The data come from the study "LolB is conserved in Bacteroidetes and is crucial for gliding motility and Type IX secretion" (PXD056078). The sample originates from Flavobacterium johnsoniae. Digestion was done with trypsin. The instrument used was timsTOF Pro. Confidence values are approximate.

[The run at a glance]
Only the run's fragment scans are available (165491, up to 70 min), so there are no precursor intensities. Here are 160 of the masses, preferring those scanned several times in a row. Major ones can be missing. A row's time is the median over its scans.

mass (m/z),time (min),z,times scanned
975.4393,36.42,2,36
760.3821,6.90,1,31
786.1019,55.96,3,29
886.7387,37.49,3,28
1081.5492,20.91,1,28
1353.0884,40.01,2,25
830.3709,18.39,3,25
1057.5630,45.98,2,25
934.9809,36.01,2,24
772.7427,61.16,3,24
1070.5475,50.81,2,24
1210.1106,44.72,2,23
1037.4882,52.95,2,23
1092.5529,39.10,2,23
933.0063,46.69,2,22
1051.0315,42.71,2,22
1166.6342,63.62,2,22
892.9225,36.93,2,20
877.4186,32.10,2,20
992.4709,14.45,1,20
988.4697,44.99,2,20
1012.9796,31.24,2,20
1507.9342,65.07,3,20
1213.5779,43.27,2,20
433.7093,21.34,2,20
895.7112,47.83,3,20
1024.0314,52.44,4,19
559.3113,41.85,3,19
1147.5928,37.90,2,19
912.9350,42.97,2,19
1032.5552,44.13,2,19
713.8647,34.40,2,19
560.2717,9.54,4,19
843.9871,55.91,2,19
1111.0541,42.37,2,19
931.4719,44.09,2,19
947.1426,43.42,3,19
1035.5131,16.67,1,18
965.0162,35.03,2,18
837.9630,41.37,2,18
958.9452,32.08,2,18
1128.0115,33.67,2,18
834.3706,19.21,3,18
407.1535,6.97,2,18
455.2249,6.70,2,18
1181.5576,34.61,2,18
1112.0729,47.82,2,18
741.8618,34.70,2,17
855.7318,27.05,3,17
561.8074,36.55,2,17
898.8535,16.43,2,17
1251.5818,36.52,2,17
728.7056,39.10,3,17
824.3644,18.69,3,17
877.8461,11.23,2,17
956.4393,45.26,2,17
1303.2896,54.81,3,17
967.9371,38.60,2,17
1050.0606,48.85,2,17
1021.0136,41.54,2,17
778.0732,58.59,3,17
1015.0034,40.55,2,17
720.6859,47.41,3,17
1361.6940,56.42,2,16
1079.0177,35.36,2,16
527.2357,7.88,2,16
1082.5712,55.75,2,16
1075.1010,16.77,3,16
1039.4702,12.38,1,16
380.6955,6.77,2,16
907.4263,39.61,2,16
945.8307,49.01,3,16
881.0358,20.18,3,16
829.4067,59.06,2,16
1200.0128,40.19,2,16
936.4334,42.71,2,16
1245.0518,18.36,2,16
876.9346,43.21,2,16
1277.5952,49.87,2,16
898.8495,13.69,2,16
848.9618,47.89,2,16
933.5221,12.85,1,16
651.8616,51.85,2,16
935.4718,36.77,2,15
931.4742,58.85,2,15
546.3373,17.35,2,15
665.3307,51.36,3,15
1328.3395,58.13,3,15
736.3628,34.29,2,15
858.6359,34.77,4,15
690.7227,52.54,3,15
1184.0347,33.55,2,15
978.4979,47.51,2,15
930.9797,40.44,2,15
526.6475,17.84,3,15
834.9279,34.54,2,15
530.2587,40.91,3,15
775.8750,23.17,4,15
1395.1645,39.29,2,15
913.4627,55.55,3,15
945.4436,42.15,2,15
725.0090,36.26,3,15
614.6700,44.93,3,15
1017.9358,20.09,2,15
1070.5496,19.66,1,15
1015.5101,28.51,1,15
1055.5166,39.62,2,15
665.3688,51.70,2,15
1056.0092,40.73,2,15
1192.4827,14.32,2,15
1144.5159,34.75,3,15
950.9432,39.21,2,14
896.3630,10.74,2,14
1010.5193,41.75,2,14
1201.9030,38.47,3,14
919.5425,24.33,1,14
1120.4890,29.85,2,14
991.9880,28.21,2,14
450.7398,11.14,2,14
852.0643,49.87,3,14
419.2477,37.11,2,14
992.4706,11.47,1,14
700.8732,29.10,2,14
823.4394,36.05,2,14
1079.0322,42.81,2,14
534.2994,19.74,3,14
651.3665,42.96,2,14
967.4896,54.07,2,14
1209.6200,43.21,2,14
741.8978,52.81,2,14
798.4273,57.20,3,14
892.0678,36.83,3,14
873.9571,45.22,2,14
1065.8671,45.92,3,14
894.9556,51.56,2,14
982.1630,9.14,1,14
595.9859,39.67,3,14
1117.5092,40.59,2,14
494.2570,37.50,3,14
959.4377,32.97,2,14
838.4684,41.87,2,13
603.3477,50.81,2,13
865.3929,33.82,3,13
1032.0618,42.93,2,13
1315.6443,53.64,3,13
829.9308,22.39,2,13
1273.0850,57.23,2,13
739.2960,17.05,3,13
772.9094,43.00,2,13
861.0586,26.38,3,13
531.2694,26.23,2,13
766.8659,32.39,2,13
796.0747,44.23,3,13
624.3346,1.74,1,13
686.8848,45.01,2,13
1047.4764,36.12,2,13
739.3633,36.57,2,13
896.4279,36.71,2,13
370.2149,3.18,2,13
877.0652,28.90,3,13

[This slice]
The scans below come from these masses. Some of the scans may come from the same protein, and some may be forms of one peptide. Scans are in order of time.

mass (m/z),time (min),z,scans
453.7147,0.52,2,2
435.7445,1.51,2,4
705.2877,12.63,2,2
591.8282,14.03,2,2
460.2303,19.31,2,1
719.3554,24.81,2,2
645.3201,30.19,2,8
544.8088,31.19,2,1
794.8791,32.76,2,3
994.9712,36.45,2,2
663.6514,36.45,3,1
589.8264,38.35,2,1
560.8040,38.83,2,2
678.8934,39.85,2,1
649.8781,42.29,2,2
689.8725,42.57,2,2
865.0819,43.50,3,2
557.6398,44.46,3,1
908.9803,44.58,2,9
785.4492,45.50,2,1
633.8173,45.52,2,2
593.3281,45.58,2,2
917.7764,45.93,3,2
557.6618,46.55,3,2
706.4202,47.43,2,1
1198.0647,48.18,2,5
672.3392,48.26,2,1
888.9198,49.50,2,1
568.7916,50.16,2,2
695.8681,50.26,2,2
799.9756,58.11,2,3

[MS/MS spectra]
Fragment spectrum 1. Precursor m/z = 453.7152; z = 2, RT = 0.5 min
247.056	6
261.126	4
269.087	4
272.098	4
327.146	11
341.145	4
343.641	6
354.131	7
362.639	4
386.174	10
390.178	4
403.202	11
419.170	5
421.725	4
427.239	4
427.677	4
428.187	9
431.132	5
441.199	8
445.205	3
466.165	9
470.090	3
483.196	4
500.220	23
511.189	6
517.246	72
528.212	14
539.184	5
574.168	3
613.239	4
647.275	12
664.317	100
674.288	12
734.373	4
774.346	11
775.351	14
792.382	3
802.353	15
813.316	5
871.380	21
Proposed peptide: NQFNNNR - confident
From: Membrane associated serine protease, rhomboid family (SAMN05444388_103193, A0A1M7DN77)
Interpreted peaks: y3 at 403.202, y4 at 517.246, y5 at 664.317, y6 at 792.382, b3 at 390.178, y3-NH3 at 386.174, y4-NH3 at 500.220, y6-NH3 at 775.351, p-NH3²⁺ at 445.205

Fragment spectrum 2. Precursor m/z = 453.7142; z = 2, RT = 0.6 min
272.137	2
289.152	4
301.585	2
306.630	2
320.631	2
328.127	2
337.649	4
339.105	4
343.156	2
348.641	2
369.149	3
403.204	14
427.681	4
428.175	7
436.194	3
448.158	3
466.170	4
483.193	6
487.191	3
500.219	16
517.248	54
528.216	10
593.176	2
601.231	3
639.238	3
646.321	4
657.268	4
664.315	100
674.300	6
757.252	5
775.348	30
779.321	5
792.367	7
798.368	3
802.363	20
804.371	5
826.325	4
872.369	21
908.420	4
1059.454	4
Same precursor as scan 1 and at about the same time. The peaks in common include scan 1's y3, y4, y5 and y6.
Proposed peptide: NQFNNNR - confident
From: Membrane associated serine protease, rhomboid family (SAMN05444388_103193, A0A1M7DN77)
Interpreted peaks: y3 at 403.204, y4 at 517.248, y5 at 664.315, y6 at 792.367, y2-NH3 at 272.137, y4-NH3 at 500.219, y6-NH3 at 775.348, b4-NH3 at 487.191, b5-NH3 at 601.231

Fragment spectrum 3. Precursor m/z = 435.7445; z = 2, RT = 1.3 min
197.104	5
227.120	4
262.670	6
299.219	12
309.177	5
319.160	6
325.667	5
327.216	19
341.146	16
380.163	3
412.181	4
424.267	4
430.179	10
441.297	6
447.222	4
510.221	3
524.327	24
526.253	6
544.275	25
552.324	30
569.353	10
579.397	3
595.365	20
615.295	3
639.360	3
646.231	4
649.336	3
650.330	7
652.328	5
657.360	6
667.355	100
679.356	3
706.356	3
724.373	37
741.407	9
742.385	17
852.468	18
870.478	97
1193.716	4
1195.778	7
Proposed peptide: no peptide assigned

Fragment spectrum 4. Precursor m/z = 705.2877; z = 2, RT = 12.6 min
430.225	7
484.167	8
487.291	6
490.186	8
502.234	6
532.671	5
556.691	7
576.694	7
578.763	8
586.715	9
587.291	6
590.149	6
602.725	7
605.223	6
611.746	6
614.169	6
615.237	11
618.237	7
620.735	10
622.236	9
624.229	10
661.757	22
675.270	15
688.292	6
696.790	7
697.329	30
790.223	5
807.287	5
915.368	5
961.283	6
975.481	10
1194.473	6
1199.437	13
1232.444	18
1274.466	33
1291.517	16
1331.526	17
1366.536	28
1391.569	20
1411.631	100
Proposed peptide: no confident match

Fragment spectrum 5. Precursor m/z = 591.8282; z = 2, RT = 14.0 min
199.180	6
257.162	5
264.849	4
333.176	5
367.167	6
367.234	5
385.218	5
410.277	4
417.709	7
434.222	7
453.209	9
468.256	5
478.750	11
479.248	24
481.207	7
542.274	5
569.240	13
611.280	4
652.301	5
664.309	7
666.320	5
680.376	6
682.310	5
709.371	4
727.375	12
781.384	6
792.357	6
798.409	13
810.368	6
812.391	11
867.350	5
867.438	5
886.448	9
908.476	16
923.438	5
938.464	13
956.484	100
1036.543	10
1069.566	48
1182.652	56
Proposed peptide: IIASAHSDLQK - confident
From: DUF6377 domain-containing protein (SAMN05444388_1267, A0A1M5W9A4)
Interpreted peaks: y6 at 727.375, y7 at 798.409, y9 at 956.484, y9²⁺ at 478.750, y10 at 1069.566, b7 at 680.376, b9 at 908.476, b10 at 1036.543, y2-H2O at 257.162, y6-H2O at 709.371, y7-NH3 at 781.384, y8-H2O at 867.438, y8-H2O²⁺ at 434.222, y9-H2O at 938.464, b4-H2O at 367.234, a2 at 199.180, p at 1182.652, int HSDL at 453.209

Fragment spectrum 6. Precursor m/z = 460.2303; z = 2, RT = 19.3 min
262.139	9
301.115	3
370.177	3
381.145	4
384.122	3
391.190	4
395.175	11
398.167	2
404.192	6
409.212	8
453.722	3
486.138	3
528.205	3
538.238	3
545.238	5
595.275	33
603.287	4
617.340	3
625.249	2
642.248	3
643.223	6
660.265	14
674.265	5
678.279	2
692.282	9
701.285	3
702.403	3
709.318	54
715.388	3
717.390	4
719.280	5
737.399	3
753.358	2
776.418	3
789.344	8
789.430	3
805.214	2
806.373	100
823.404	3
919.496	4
Proposed peptide: unassigned

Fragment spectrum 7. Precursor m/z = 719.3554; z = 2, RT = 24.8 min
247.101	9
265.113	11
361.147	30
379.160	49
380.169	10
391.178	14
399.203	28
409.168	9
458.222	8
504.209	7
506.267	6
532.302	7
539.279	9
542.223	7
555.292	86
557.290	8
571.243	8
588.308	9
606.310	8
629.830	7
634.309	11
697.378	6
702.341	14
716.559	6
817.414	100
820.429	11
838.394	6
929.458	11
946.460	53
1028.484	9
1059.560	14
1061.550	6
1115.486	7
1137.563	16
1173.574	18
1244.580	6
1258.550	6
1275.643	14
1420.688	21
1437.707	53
Proposed peptide: YTNLEVYGVHDK - confident
From: DEAD/DEAH box helicase (SAMN05444388_102627, A0A1M5JNT8)
Interpreted peaks: y3 at 399.203, y5 at 555.292, y7 at 817.414, y8 at 946.460, y9 at 1059.560, y10 at 1173.574, b2 at 265.113, b3 at 379.160, b3-H2O at 361.147, b6-H2O at 702.341, int TNLE at 458.222

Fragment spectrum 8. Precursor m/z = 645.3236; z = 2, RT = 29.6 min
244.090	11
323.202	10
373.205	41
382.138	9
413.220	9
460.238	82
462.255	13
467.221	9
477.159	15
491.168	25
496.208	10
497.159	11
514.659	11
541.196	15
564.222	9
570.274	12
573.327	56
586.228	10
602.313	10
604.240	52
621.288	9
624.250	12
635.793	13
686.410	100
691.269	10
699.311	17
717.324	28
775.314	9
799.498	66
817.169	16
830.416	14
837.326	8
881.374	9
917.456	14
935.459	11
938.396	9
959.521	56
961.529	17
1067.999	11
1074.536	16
Proposed peptide: SGADC(cam)IIISPEK - confident
From: DEAD/DEAH box helicase (SAMN05444388_102627, A0A1M5JNT8)
Interpreted peaks: y3 at 373.205, y4 at 460.238, y5 at 573.327, y6 at 686.410, y7 at 799.498, y8 at 959.521, y9 at 1074.536, b6 at 604.240, b7 at 717.324, b8 at 830.416, b9 at 917.456, b6-H2O at 586.228, b7-H2O at 699.311

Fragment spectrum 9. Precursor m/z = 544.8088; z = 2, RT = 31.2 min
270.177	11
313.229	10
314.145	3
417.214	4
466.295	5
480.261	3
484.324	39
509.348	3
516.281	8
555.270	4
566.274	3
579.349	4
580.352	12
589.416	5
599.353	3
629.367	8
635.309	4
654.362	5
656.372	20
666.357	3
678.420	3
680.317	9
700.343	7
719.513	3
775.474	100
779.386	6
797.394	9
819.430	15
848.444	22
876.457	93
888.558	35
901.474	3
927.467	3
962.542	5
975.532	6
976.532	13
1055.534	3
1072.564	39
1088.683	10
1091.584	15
Proposed peptide: IVGYGDPVLR - confident
From: Peptide deformylase (def, A5FGV5)
Interpreted peaks: y4 at 484.324, y5 at 599.353, y6 at 656.372, y7 at 819.430, y8 at 876.457, y9 at 975.532, b3 at 270.177

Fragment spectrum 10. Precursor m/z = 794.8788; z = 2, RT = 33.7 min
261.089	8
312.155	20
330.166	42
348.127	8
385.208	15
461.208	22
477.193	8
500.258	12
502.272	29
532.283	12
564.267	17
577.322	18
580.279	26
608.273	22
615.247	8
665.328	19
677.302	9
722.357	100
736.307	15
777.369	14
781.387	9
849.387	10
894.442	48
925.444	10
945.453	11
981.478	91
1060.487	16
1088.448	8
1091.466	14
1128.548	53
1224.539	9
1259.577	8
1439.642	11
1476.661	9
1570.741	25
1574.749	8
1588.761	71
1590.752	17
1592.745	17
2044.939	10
Proposed peptide: LSEMFSTAGYNVNR - confident
From: DEAD/DEAH box helicase (SAMN05444388_102627, A0A1M5JNT8)
Interpreted peaks: y4 at 502.272, y5 at 665.328, y6 at 722.357, y8 at 894.442, y9 at 981.478, y10 at 1128.548, y11 at 1259.577, b3 at 330.166, b4 at 461.208, b5 at 608.273, b3-H2O at 312.155, b6-H2O at 677.302, b8-H2O at 849.387, a5 at 580.279, int EM at 261.089

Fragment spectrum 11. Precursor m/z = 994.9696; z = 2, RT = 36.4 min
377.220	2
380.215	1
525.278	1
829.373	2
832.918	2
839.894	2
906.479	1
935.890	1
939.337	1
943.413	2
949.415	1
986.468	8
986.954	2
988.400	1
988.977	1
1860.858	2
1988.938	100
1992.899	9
Proposed peptide: KPTVTIEYC(cam)EEDFVMK - tentative
From: Peptide deformylase (def, A5FGV5), if the peptide is right
Interpreted peaks: y3 at 377.220, y15 at 1860.858, p-NH3²⁺ at 986.468, p at 1988.938

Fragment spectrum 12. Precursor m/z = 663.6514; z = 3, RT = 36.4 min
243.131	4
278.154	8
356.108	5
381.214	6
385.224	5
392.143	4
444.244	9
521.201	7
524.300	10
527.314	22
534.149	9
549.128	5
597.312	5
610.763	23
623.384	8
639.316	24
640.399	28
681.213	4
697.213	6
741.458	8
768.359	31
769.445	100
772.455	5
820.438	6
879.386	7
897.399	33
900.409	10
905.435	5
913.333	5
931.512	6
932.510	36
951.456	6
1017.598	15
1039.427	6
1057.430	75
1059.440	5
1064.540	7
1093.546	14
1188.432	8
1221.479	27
Proposed peptide: KPTVTIEYC(cam)EEDFVMK - confident
From: Peptide deformylase (def, A5FGV5)
Interpreted peaks: y2 at 278.154, y4 at 524.300, y5 at 639.316, y6 at 768.359, y7 at 897.399, y8 at 1057.430, y9²⁺ at 610.763, b5 at 527.314, b6 at 640.399, b7 at 769.445, b7²⁺ at 385.224, b8 at 932.510, y7-H2O at 879.386, y8-H2O at 1039.427, b6-NH3 at 623.384, int EDF at 392.143, int C(cam)EED at 534.149

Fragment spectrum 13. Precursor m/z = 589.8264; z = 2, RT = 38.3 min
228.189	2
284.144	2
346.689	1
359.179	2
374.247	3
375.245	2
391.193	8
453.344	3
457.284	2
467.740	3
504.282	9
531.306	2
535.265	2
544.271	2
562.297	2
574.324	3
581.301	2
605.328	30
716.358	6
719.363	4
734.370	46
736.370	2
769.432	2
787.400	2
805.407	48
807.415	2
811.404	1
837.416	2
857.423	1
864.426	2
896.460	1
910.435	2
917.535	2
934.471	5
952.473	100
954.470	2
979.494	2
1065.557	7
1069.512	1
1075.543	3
Proposed peptide: LIFAETLSER - confident
From: DEAD/DEAH box helicase (SAMN05444388_102627, A0A1M5JNT8)
Interpreted peaks: y3 at 391.193, y4 at 504.282, y5 at 605.328, y6 at 734.370, y7 at 805.407, y8 at 952.473, y9 at 1065.557, b3 at 374.247, b5 at 574.324, y6-H2O at 716.358, y6-NH3²⁺ at 359.179, y7-H2O at 787.400, y8-H2O at 934.471, y8-H2O²⁺ at 467.740

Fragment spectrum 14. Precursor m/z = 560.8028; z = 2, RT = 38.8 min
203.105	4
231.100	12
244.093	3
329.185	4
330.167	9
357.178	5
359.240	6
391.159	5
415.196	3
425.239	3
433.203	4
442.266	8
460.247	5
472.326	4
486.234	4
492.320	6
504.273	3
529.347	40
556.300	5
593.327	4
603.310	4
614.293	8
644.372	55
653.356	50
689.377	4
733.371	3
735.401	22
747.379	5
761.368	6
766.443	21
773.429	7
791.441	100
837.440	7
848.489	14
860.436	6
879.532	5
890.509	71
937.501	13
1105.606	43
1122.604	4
Proposed peptide: TEVFDGLIAR - confident
From: Peptide deformylase (def, A5FGV5)
Interpreted peaks: y3 at 359.240, y4 at 472.326, y5 at 529.347, y6 at 644.372, y7 at 791.441, y8 at 890.509, b2 at 231.100, b3 at 330.167, y7-H2O at 773.429, a2 at 203.105

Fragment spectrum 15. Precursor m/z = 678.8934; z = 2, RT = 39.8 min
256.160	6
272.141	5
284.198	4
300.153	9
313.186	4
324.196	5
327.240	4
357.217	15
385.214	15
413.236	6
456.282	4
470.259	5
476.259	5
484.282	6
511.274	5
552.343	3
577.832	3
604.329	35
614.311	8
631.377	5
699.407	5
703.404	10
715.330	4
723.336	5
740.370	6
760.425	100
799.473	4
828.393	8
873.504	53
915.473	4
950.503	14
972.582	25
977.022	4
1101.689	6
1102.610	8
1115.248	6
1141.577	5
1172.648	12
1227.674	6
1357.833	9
Proposed peptide: AIAEVLGVSAEGIK - fairly confident
From: DNA-binding transcriptional regulator, XRE-family HTH domain (SAMN05444388_101784, A0A1M5HBE0)
Interpreted peaks: y6 at 604.329, y7 at 703.404, y8 at 760.425, y9 at 873.504, y10 at 972.582, y12 at 1172.648, b4 at 385.214, b5 at 484.282, y12-H2O²⁺ at 577.832, a4 at 357.217, a5 at 456.282

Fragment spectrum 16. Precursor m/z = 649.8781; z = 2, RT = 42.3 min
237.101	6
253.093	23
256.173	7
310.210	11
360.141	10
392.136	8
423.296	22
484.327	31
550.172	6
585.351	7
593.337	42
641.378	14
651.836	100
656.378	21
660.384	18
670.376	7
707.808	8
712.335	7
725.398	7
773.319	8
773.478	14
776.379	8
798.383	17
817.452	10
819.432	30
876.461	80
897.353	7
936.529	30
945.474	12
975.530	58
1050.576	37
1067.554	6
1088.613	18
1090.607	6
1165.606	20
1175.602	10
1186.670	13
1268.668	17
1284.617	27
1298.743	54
Against scan 9, this peptide measures about 210.14 Da heavier. Shared peaks include that scan's y4, y6, y7, y8 and y9.
Proposed peptide: LPIVGYGDPVLR - confident
From: Peptide deformylase (def, A5FGV5)
Interpreted peaks: y4 at 484.327, y6 at 656.378, y7 at 819.432, y8 at 876.461, y9 at 975.530, y10 at 1088.613, y11²⁺ at 593.337, b4 at 423.296, p at 1298.743

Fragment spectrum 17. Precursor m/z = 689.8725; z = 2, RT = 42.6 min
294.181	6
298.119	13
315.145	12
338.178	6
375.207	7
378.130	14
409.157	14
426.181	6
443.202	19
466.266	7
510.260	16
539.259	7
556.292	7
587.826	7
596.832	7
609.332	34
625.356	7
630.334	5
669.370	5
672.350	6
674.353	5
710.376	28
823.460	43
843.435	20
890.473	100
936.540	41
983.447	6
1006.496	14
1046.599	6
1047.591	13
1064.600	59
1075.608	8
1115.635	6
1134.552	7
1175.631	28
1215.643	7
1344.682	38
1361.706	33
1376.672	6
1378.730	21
Proposed peptide: WQQILTVSEFK - confident
From: Membrane associated serine protease, rhomboid family (SAMN05444388_103193, A0A1M7DN77)
Interpreted peaks: y2 at 294.181, y4 at 510.260, y5 at 609.332, y6 at 710.376, y7 at 823.460, y8 at 936.540, y9 at 1064.600, y10²⁺ at 596.832, b2 at 315.145, b3 at 443.202, b4 at 556.292, b5 at 669.370, y9-H2O at 1046.599, y9-NH3 at 1047.591, y10-NH3 at 1175.631, y10-H2O²⁺ at 587.826, b2-NH3 at 298.119, b3-NH3 at 426.181, b4-NH3 at 539.259, p at 1378.730

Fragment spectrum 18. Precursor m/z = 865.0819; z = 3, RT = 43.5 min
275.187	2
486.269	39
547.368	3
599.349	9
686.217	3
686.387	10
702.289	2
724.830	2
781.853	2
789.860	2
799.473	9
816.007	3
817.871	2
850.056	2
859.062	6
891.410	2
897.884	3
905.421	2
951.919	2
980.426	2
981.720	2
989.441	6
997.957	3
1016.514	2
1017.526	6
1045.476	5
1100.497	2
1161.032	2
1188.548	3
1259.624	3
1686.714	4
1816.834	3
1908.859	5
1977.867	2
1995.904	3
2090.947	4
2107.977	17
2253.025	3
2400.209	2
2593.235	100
Proposed peptide: IVKEEGEEWSFNEGC(cam)LSIPDVR - fairly confident
From: Peptide deformylase (def, A5FGV5)
Interpreted peaks: y4 at 486.269, y6 at 686.387, y7 at 799.473, y9 at 1016.514, y11 at 1259.624, y19 at 2253.025, b5 at 599.349, b12²⁺ at 724.830, b14²⁺ at 817.871, b15²⁺ at 897.884, b17²⁺ at 997.957, b18 at 2107.977, b17-NH3 at 1977.867, b17-NH3²⁺ at 989.441, b18-NH3 at 2090.947, b18-H2O²⁺ at 1045.476, p-H2O³⁺ at 859.062, p at 2593.235

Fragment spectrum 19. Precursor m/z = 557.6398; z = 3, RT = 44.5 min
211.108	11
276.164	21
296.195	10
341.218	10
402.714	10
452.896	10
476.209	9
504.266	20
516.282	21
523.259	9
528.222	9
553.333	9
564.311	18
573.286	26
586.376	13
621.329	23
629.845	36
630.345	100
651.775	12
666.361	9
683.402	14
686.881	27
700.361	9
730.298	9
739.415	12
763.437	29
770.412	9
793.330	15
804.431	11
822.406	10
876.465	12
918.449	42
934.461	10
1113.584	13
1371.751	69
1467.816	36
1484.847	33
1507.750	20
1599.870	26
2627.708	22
Proposed peptide: ADILNLLNDGKIDTR - confident
From: Membrane associated serine protease, rhomboid family (SAMN05444388_103193, A0A1M7DN77)
Interpreted peaks: y2 at 276.164, y7 at 804.431, y7²⁺ at 402.714, y8 at 918.449, y9²⁺ at 516.282, y11²⁺ at 629.845, y12 at 1371.751, y13 at 1484.847, y14 at 1599.870, y10-NH3²⁺ at 564.311, y11-NH3²⁺ at 621.329, y13-NH3 at 1467.816, int ILN at 341.218

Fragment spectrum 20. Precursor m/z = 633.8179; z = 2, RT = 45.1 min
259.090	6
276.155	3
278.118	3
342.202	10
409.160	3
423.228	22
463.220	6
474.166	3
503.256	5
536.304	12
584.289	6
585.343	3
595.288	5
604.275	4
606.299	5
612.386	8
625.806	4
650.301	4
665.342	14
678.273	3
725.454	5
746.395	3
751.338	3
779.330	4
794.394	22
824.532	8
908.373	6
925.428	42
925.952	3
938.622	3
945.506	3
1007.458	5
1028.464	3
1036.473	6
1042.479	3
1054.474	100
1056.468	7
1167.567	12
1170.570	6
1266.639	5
Proposed peptide: VLEMEELFEK - confident
From: DEAD/DEAH box helicase (SAMN05444388_102627, A0A1M5JNT8)
Interpreted peaks: y2 at 276.155, y3 at 423.228, y4 at 536.304, y5 at 665.342, y6 at 794.394, y7 at 925.428, y7²⁺ at 463.220, y8 at 1054.474, y9 at 1167.567, y9²⁺ at 584.289, b3 at 342.202, y8-H2O at 1036.473, int EE at 259.090

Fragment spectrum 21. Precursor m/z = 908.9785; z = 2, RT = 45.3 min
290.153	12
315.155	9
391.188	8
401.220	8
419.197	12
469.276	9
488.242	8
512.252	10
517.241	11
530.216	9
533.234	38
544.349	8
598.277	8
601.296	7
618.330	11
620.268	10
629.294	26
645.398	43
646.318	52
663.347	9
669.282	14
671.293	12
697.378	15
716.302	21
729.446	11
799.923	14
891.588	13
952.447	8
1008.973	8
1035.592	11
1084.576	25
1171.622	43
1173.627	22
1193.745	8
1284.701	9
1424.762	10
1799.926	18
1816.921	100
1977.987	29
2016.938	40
Proposed peptide: AFAENISPEELELLNK - fairly confident
From: Transcriptional regulator, MarR family (SAMN05444388_102459, A0A1M6WYW5)
Interpreted peaks: y6 at 729.446, y9 at 1084.576, y10 at 1171.622, y11 at 1284.701, y14²⁺ at 799.923, b3 at 290.153, b4 at 419.197, b5 at 533.234, b6 at 646.318, b6-NH3 at 629.294, p at 1816.921

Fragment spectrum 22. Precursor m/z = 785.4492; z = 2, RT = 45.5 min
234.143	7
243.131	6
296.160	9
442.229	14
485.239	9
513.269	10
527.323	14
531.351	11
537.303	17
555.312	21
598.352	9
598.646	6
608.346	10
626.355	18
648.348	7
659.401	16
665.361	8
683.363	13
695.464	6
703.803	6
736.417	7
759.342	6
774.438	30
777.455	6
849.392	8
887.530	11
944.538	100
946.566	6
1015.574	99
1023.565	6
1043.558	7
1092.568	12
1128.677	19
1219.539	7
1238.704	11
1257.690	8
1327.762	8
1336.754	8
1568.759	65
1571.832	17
Proposed peptide: ELAQLAGIDQALISK - confident
From: Helix-turn-helix domain protein (Fjoh_3445, A5FEA4)
Interpreted peaks: y2 at 234.143, y5 at 531.351, y6 at 659.401, y7 at 774.438, y8 at 887.530, y9 at 944.538, y10 at 1015.574, y11 at 1128.677, y13 at 1327.762, b2 at 243.131, b4 at 442.229, b5 at 555.312, b6 at 626.355, b7 at 683.363, b13 at 1336.754, y12-H2O at 1238.704, b3-H2O at 296.160, b5-H2O at 537.303, b6-H2O at 608.346, b7-H2O at 665.361, b11-H2O at 1092.568, a6 at 598.352

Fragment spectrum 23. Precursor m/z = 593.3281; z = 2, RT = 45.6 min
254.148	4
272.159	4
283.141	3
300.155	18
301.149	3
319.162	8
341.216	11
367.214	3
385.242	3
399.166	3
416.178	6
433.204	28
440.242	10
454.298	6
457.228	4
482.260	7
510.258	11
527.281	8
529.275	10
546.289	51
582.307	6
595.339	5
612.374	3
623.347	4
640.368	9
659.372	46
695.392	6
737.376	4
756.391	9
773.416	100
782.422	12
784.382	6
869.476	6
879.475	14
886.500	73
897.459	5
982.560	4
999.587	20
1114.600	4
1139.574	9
Compared with scan 19, this peptide measures about 485.26 Da lighter. Moved by the same mass: that scan's y8 to 433.204 (y4 here), y12 to 886.500 (y8 here), y13 to 999.587 (y9 here), y14 to 1114.600 (y10 here).
Proposed peptide: ADILNLLNDGK - confident
From: Membrane associated serine protease, rhomboid family (SAMN05444388_103193, A0A1M7DN77)
Interpreted peaks: y3 at 319.162, y4 at 433.204, y5 at 546.289, y6 at 659.372, y7 at 773.416, y8 at 886.500, y9 at 999.587, y10 at 1114.600, b3 at 300.155, b5 at 527.281, b6 at 640.368, y3-H2O at 301.149, y4-NH3 at 416.178, y7-NH3 at 756.391, y8-NH3 at 869.476, y9-NH3 at 982.560, b5-NH3 at 510.258, b6-NH3 at 623.347, a3 at 272.159, a6 at 612.374, int ILN at 341.216

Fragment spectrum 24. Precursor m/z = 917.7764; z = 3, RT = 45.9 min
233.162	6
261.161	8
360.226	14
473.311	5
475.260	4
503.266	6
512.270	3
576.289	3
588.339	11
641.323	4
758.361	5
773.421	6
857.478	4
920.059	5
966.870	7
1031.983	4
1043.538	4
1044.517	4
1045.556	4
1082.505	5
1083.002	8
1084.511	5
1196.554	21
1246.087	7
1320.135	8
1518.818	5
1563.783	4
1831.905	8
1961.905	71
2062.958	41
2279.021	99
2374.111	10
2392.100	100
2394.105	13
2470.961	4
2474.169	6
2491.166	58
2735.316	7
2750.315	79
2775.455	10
Proposed peptide: IFVIDTTPFSDDEDLPADEQKDLK - fairly confident
From: Peptide deformylase (def, A5FGV5)
Interpreted peaks: y9 at 1043.538, y13²⁺ at 758.361, y17 at 1961.905, y18 at 2062.958, y18²⁺ at 1031.983, y19²⁺ at 1082.505, y20 at 2279.021, y21 at 2392.100, y21²⁺ at 1196.554, y22 at 2491.166, y22²⁺ at 1246.087, b2 at 261.161, b3 at 360.226, b4 at 473.311, b5 at 588.339, y21-H2O at 2374.111, a2 at 233.162, y19²⁺ M+1 at 1083.002

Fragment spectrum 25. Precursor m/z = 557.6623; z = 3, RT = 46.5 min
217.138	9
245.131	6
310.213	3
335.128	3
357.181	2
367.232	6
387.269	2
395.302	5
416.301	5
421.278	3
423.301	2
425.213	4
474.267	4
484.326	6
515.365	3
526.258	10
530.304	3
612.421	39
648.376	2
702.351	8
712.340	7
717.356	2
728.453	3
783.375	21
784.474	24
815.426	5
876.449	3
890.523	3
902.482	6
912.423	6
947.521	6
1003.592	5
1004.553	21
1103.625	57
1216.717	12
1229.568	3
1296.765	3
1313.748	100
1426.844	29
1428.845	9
Proposed peptide: MILPIVGYGDPVLRK - confident
From: Peptide deformylase (def, A5FGV5)
Interpreted peaks: y3 at 416.301, y4 at 515.365, y5 at 612.421, y7 at 784.474, y8 at 947.521, y8²⁺ at 474.267, y9 at 1004.553, y10 at 1103.625, y11 at 1216.717, y12 at 1313.748, y13 at 1426.844, b2 at 245.131, y12-H2O²⁺ at 648.376, a2 at 217.138, int PIV at 310.213, int PIVG at 367.232

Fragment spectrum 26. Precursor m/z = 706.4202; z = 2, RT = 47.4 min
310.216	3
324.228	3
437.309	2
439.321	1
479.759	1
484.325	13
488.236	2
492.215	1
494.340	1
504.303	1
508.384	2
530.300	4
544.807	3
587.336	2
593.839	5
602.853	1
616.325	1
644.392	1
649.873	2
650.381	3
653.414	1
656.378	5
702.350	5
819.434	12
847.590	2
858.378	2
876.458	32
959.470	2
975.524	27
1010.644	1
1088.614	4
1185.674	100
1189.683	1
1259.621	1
Against scan 16, this peptide measures about 113.08 Da heavier. The peaks in common include that scan's y4, y6, y7, y8, y9 and y10. Moved by the same mass, divided by the ion's charge: scan 16's y11²⁺ to 649.873 (y12²⁺ here).
Proposed peptide: ILPIVGYGDPVLR - confident
From: Peptide deformylase (def, A5FGV5)
Interpreted peaks: y4 at 484.325, y6 at 656.378, y7 at 819.434, y8 at 876.458, y9 at 975.524, y10 at 1088.614, y10²⁺ at 544.807, y11 at 1185.674, y12²⁺ at 649.873, b3 at 324.228, b4 at 437.309, y9-NH3²⁺ at 479.759, int PIVGY at 530.300

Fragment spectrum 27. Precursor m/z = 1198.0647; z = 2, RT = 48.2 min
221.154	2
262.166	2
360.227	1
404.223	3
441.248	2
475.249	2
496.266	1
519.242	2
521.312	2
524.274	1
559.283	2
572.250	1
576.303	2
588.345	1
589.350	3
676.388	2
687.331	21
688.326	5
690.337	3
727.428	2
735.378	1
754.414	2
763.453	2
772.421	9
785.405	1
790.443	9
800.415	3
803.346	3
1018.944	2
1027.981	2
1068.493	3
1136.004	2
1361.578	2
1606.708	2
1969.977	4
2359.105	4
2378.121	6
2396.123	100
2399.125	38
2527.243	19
Against scan 24, this peptide measures about 356.19 Da lighter. Shared peaks include scan 24's b3 and b5. Moved by the same mass: scan 24's y9 to 687.331 (y6 here).
Proposed peptide: IFVIDTTPFSDDEDLPADEQK - fairly confident
From: Peptide deformylase (def, A5FGV5)
Interpreted peaks: y4 at 519.242, y6 at 687.331, y7 at 800.415, y12 at 1361.578, y14²⁺ at 803.346, b3 at 360.227, b5 at 588.345, b7 at 790.443, b7-H2O at 772.421

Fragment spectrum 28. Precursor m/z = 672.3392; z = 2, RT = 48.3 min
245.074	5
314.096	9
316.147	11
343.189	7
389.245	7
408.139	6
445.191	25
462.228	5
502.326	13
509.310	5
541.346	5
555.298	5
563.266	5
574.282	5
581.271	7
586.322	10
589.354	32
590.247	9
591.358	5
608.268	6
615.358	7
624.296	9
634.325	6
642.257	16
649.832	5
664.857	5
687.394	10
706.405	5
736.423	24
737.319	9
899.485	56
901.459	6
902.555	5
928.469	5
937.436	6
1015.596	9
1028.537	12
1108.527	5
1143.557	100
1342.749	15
Proposed peptide: SIDEYFSILEK - confident
From: Helix-turn-helix domain protein (Fjoh_3445, A5FEA4)
Interpreted peaks: y3 at 389.245, y4 at 502.326, y5 at 589.354, y6 at 736.423, y7 at 899.485, y8 at 1028.537, y9 at 1143.557, b3 at 316.147, b4 at 445.191, b5 at 608.268, y9-H2O²⁺ at 563.266, b5-H2O at 590.247, b6-H2O at 737.319, b8-H2O at 937.436, int DEY at 408.139

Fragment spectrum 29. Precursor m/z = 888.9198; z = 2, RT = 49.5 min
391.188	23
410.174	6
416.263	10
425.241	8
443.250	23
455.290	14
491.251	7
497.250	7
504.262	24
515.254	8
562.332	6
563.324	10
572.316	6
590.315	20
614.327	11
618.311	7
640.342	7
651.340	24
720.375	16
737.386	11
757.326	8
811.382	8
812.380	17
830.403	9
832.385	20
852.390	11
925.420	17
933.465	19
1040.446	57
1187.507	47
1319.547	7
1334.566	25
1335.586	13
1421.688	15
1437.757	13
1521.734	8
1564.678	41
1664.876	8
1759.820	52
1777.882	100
Proposed peptide: LVTEFFDNC(cam)FIDTR - confident
From: Helix-turn-helix-domain containing protein, AraC type (Fjoh_3954, A5FCV9)
Interpreted peaks: y3 at 391.188, y5 at 651.340, y6 at 811.382, y7 at 925.420, y8 at 1040.446, y9 at 1187.507, y10 at 1334.566, y12 at 1564.678, y13²⁺ at 832.385, b4 at 443.250, b5 at 590.315, b6 at 737.386, b4-H2O at 425.241, b5-H2O at 572.316, int FFD at 410.174

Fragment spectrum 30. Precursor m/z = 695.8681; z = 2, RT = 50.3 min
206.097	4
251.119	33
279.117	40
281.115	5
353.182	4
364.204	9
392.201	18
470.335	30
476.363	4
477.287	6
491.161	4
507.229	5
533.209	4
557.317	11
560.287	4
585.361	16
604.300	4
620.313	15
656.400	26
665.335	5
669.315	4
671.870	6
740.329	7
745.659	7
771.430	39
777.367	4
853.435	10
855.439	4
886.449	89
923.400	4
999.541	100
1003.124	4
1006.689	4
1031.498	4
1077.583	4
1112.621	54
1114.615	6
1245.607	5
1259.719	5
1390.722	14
Proposed peptide: MFILDDADPILK - confident
From: DEAD/DEAH box helicase (SAMN05444388_102627, A0A1M5JNT8)
Interpreted peaks: y4 at 470.335, y5 at 585.361, y6 at 656.400, y7 at 771.430, y8 at 886.449, y9 at 999.541, y10 at 1112.621, b2 at 279.117, b3 at 392.201, b5 at 620.313, a2 at 251.119, a3 at 364.204

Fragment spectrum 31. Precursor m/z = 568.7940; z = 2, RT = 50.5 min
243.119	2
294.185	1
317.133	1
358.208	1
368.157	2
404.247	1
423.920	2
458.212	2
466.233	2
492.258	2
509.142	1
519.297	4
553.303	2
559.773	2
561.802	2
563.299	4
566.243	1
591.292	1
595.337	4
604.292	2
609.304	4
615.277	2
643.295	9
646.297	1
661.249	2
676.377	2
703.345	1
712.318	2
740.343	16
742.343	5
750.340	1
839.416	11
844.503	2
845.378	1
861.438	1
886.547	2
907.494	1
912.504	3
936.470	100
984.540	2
Proposed peptide: SIPVMEWFK - confident
From: Acetylornithine deacetylase (SAMN05444388_104152, A0A1M5MGL9)
Interpreted peaks: y2 at 294.185, y4 at 609.304, y5 at 740.343, y6 at 839.416, y7 at 936.470, y4-H2O at 591.292, int PVMEW at 643.295

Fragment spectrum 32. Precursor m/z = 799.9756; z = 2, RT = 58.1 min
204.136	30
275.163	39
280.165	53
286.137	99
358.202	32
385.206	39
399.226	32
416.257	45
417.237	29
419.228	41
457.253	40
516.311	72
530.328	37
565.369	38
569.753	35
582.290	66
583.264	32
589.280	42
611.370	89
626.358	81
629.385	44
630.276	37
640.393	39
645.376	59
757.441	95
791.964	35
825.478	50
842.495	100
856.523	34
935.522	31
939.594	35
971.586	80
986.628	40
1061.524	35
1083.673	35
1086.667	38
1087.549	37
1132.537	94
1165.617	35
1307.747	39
Proposed peptide: TTTIVLNVIQQLAGK - fairly confident
From: DEAD/DEAH box helicase (SAMN05444388_102627, A0A1M5JNT8)
Interpreted peaks: y2 at 204.136, y8 at 856.523, y10 at 1083.673, b4 at 417.237, b5 at 516.311, b6 at 629.385, b8 at 842.495, b3-H2O at 286.137, b4-H2O at 399.226, b6-H2O at 611.370, b8-NH3 at 825.478, b12-NH3 at 1307.747

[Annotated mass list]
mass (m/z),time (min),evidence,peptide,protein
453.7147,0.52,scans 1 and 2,NQFNNNR,"Membrane associated serine protease, rhomboid family (A0A1M7DN77)"
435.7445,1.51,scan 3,unassigned,-
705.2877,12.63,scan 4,unassigned,-
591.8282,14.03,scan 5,IIASAHSDLQK,DUF6377 domain-containing protein (A0A1M5W9A4)
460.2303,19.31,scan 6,unassigned,-
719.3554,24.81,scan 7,YTNLEVYGVHDK,DEAD/DEAH box helicase (A0A1M5JNT8)
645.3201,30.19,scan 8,SGADC(cam)IIISPEK,DEAD/DEAH box helicase (A0A1M5JNT8)
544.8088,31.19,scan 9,IVGYGDPVLR,def
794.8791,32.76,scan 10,LSEMFSTAGYNVNR,DEAD/DEAH box helicase (A0A1M5JNT8)
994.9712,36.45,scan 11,KPTVTIEYC(cam)EEDFVMK (uncertain),"def, if the peptide is right"
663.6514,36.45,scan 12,KPTVTIEYC(cam)EEDFVMK,def
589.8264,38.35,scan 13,LIFAETLSER,DEAD/DEAH box helicase (A0A1M5JNT8)
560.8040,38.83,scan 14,TEVFDGLIAR,def
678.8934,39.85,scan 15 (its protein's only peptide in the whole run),AIAEVLGVSAEGIK,"DNA-binding transcriptional regulator, XRE-family HTH domain (A0A1M5HBE0) (rests on one peptide)"
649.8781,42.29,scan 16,LPIVGYGDPVLR,def
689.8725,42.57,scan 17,WQQILTVSEFK,"Membrane associated serine protease, rhomboid family (A0A1M7DN77)"
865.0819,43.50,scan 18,IVKEEGEEWSFNEGC(cam)LSIPDVR,def
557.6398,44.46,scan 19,ADILNLLNDGKIDTR,"Membrane associated serine protease, rhomboid family (A0A1M7DN77)"
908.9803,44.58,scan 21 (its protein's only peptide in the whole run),AFAENISPEELELLNK,"Transcriptional regulator, MarR family (A0A1M6WYW5) (rests on one peptide)"
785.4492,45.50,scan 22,ELAQLAGIDQALISK,Helix-turn-helix domain protein (A5FEA4)
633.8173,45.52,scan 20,VLEMEELFEK,DEAD/DEAH box helicase (A0A1M5JNT8)
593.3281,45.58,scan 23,ADILNLLNDGK,"Membrane associated serine protease, rhomboid family (A0A1M7DN77)"
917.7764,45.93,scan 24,IFVIDTTPFSDDEDLPADEQKDLK,def
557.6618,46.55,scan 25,MILPIVGYGDPVLRK,def
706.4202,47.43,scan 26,ILPIVGYGDPVLR,def
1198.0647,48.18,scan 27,IFVIDTTPFSDDEDLPADEQK,def
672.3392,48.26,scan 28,SIDEYFSILEK,Helix-turn-helix domain protein (A5FEA4)
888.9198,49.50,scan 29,LVTEFFDNC(cam)FIDTR,"Helix-turn-helix-domain containing protein, AraC type (A5FCV9)"
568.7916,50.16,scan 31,SIPVMEWFK,Acetylornithine deacetylase (A0A1M5MGL9)
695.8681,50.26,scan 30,MFILDDADPILK,DEAD/DEAH box helicase (A0A1M5JNT8)
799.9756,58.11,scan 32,TTTIVLNVIQQLAGK,DEAD/DEAH box helicase (A0A1M5JNT8)

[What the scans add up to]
- Scans 1, 2, 17, 19 and 23: 4 peptides of Membrane associated serine protease, rhomboid family (SAMN05444388_103193, A0A1M7DN77). These scans cover residues 121-146 and 241-247 of its 249 residues.
- Scans 7, 8, 10, 13, 20, 30 and 32: 7 peptides of DEAD/DEAH box helicase (SAMN05444388_102627, A0A1M5JNT8). These scans cover residues 35-46, 50-64, 81-90, 94-105, 129-142, 145-156 and 176-185 of its 221 residues.
- Scans 9, 12, 14, 16, 18, 24, 25, 26 and 27: 9 peptides of Peptide deformylase (def, A5FGV5). These scans cover residues 1-15, 57-80, 91-112 and 118-143 of its 196 residues. Scan 11 may belong here too.
- Scans 22 and 28: 2 peptides of Helix-turn-helix domain protein (Fjoh_3445, A5FEA4). These scans cover residues 18-32 and 294-304 of its 335 residues.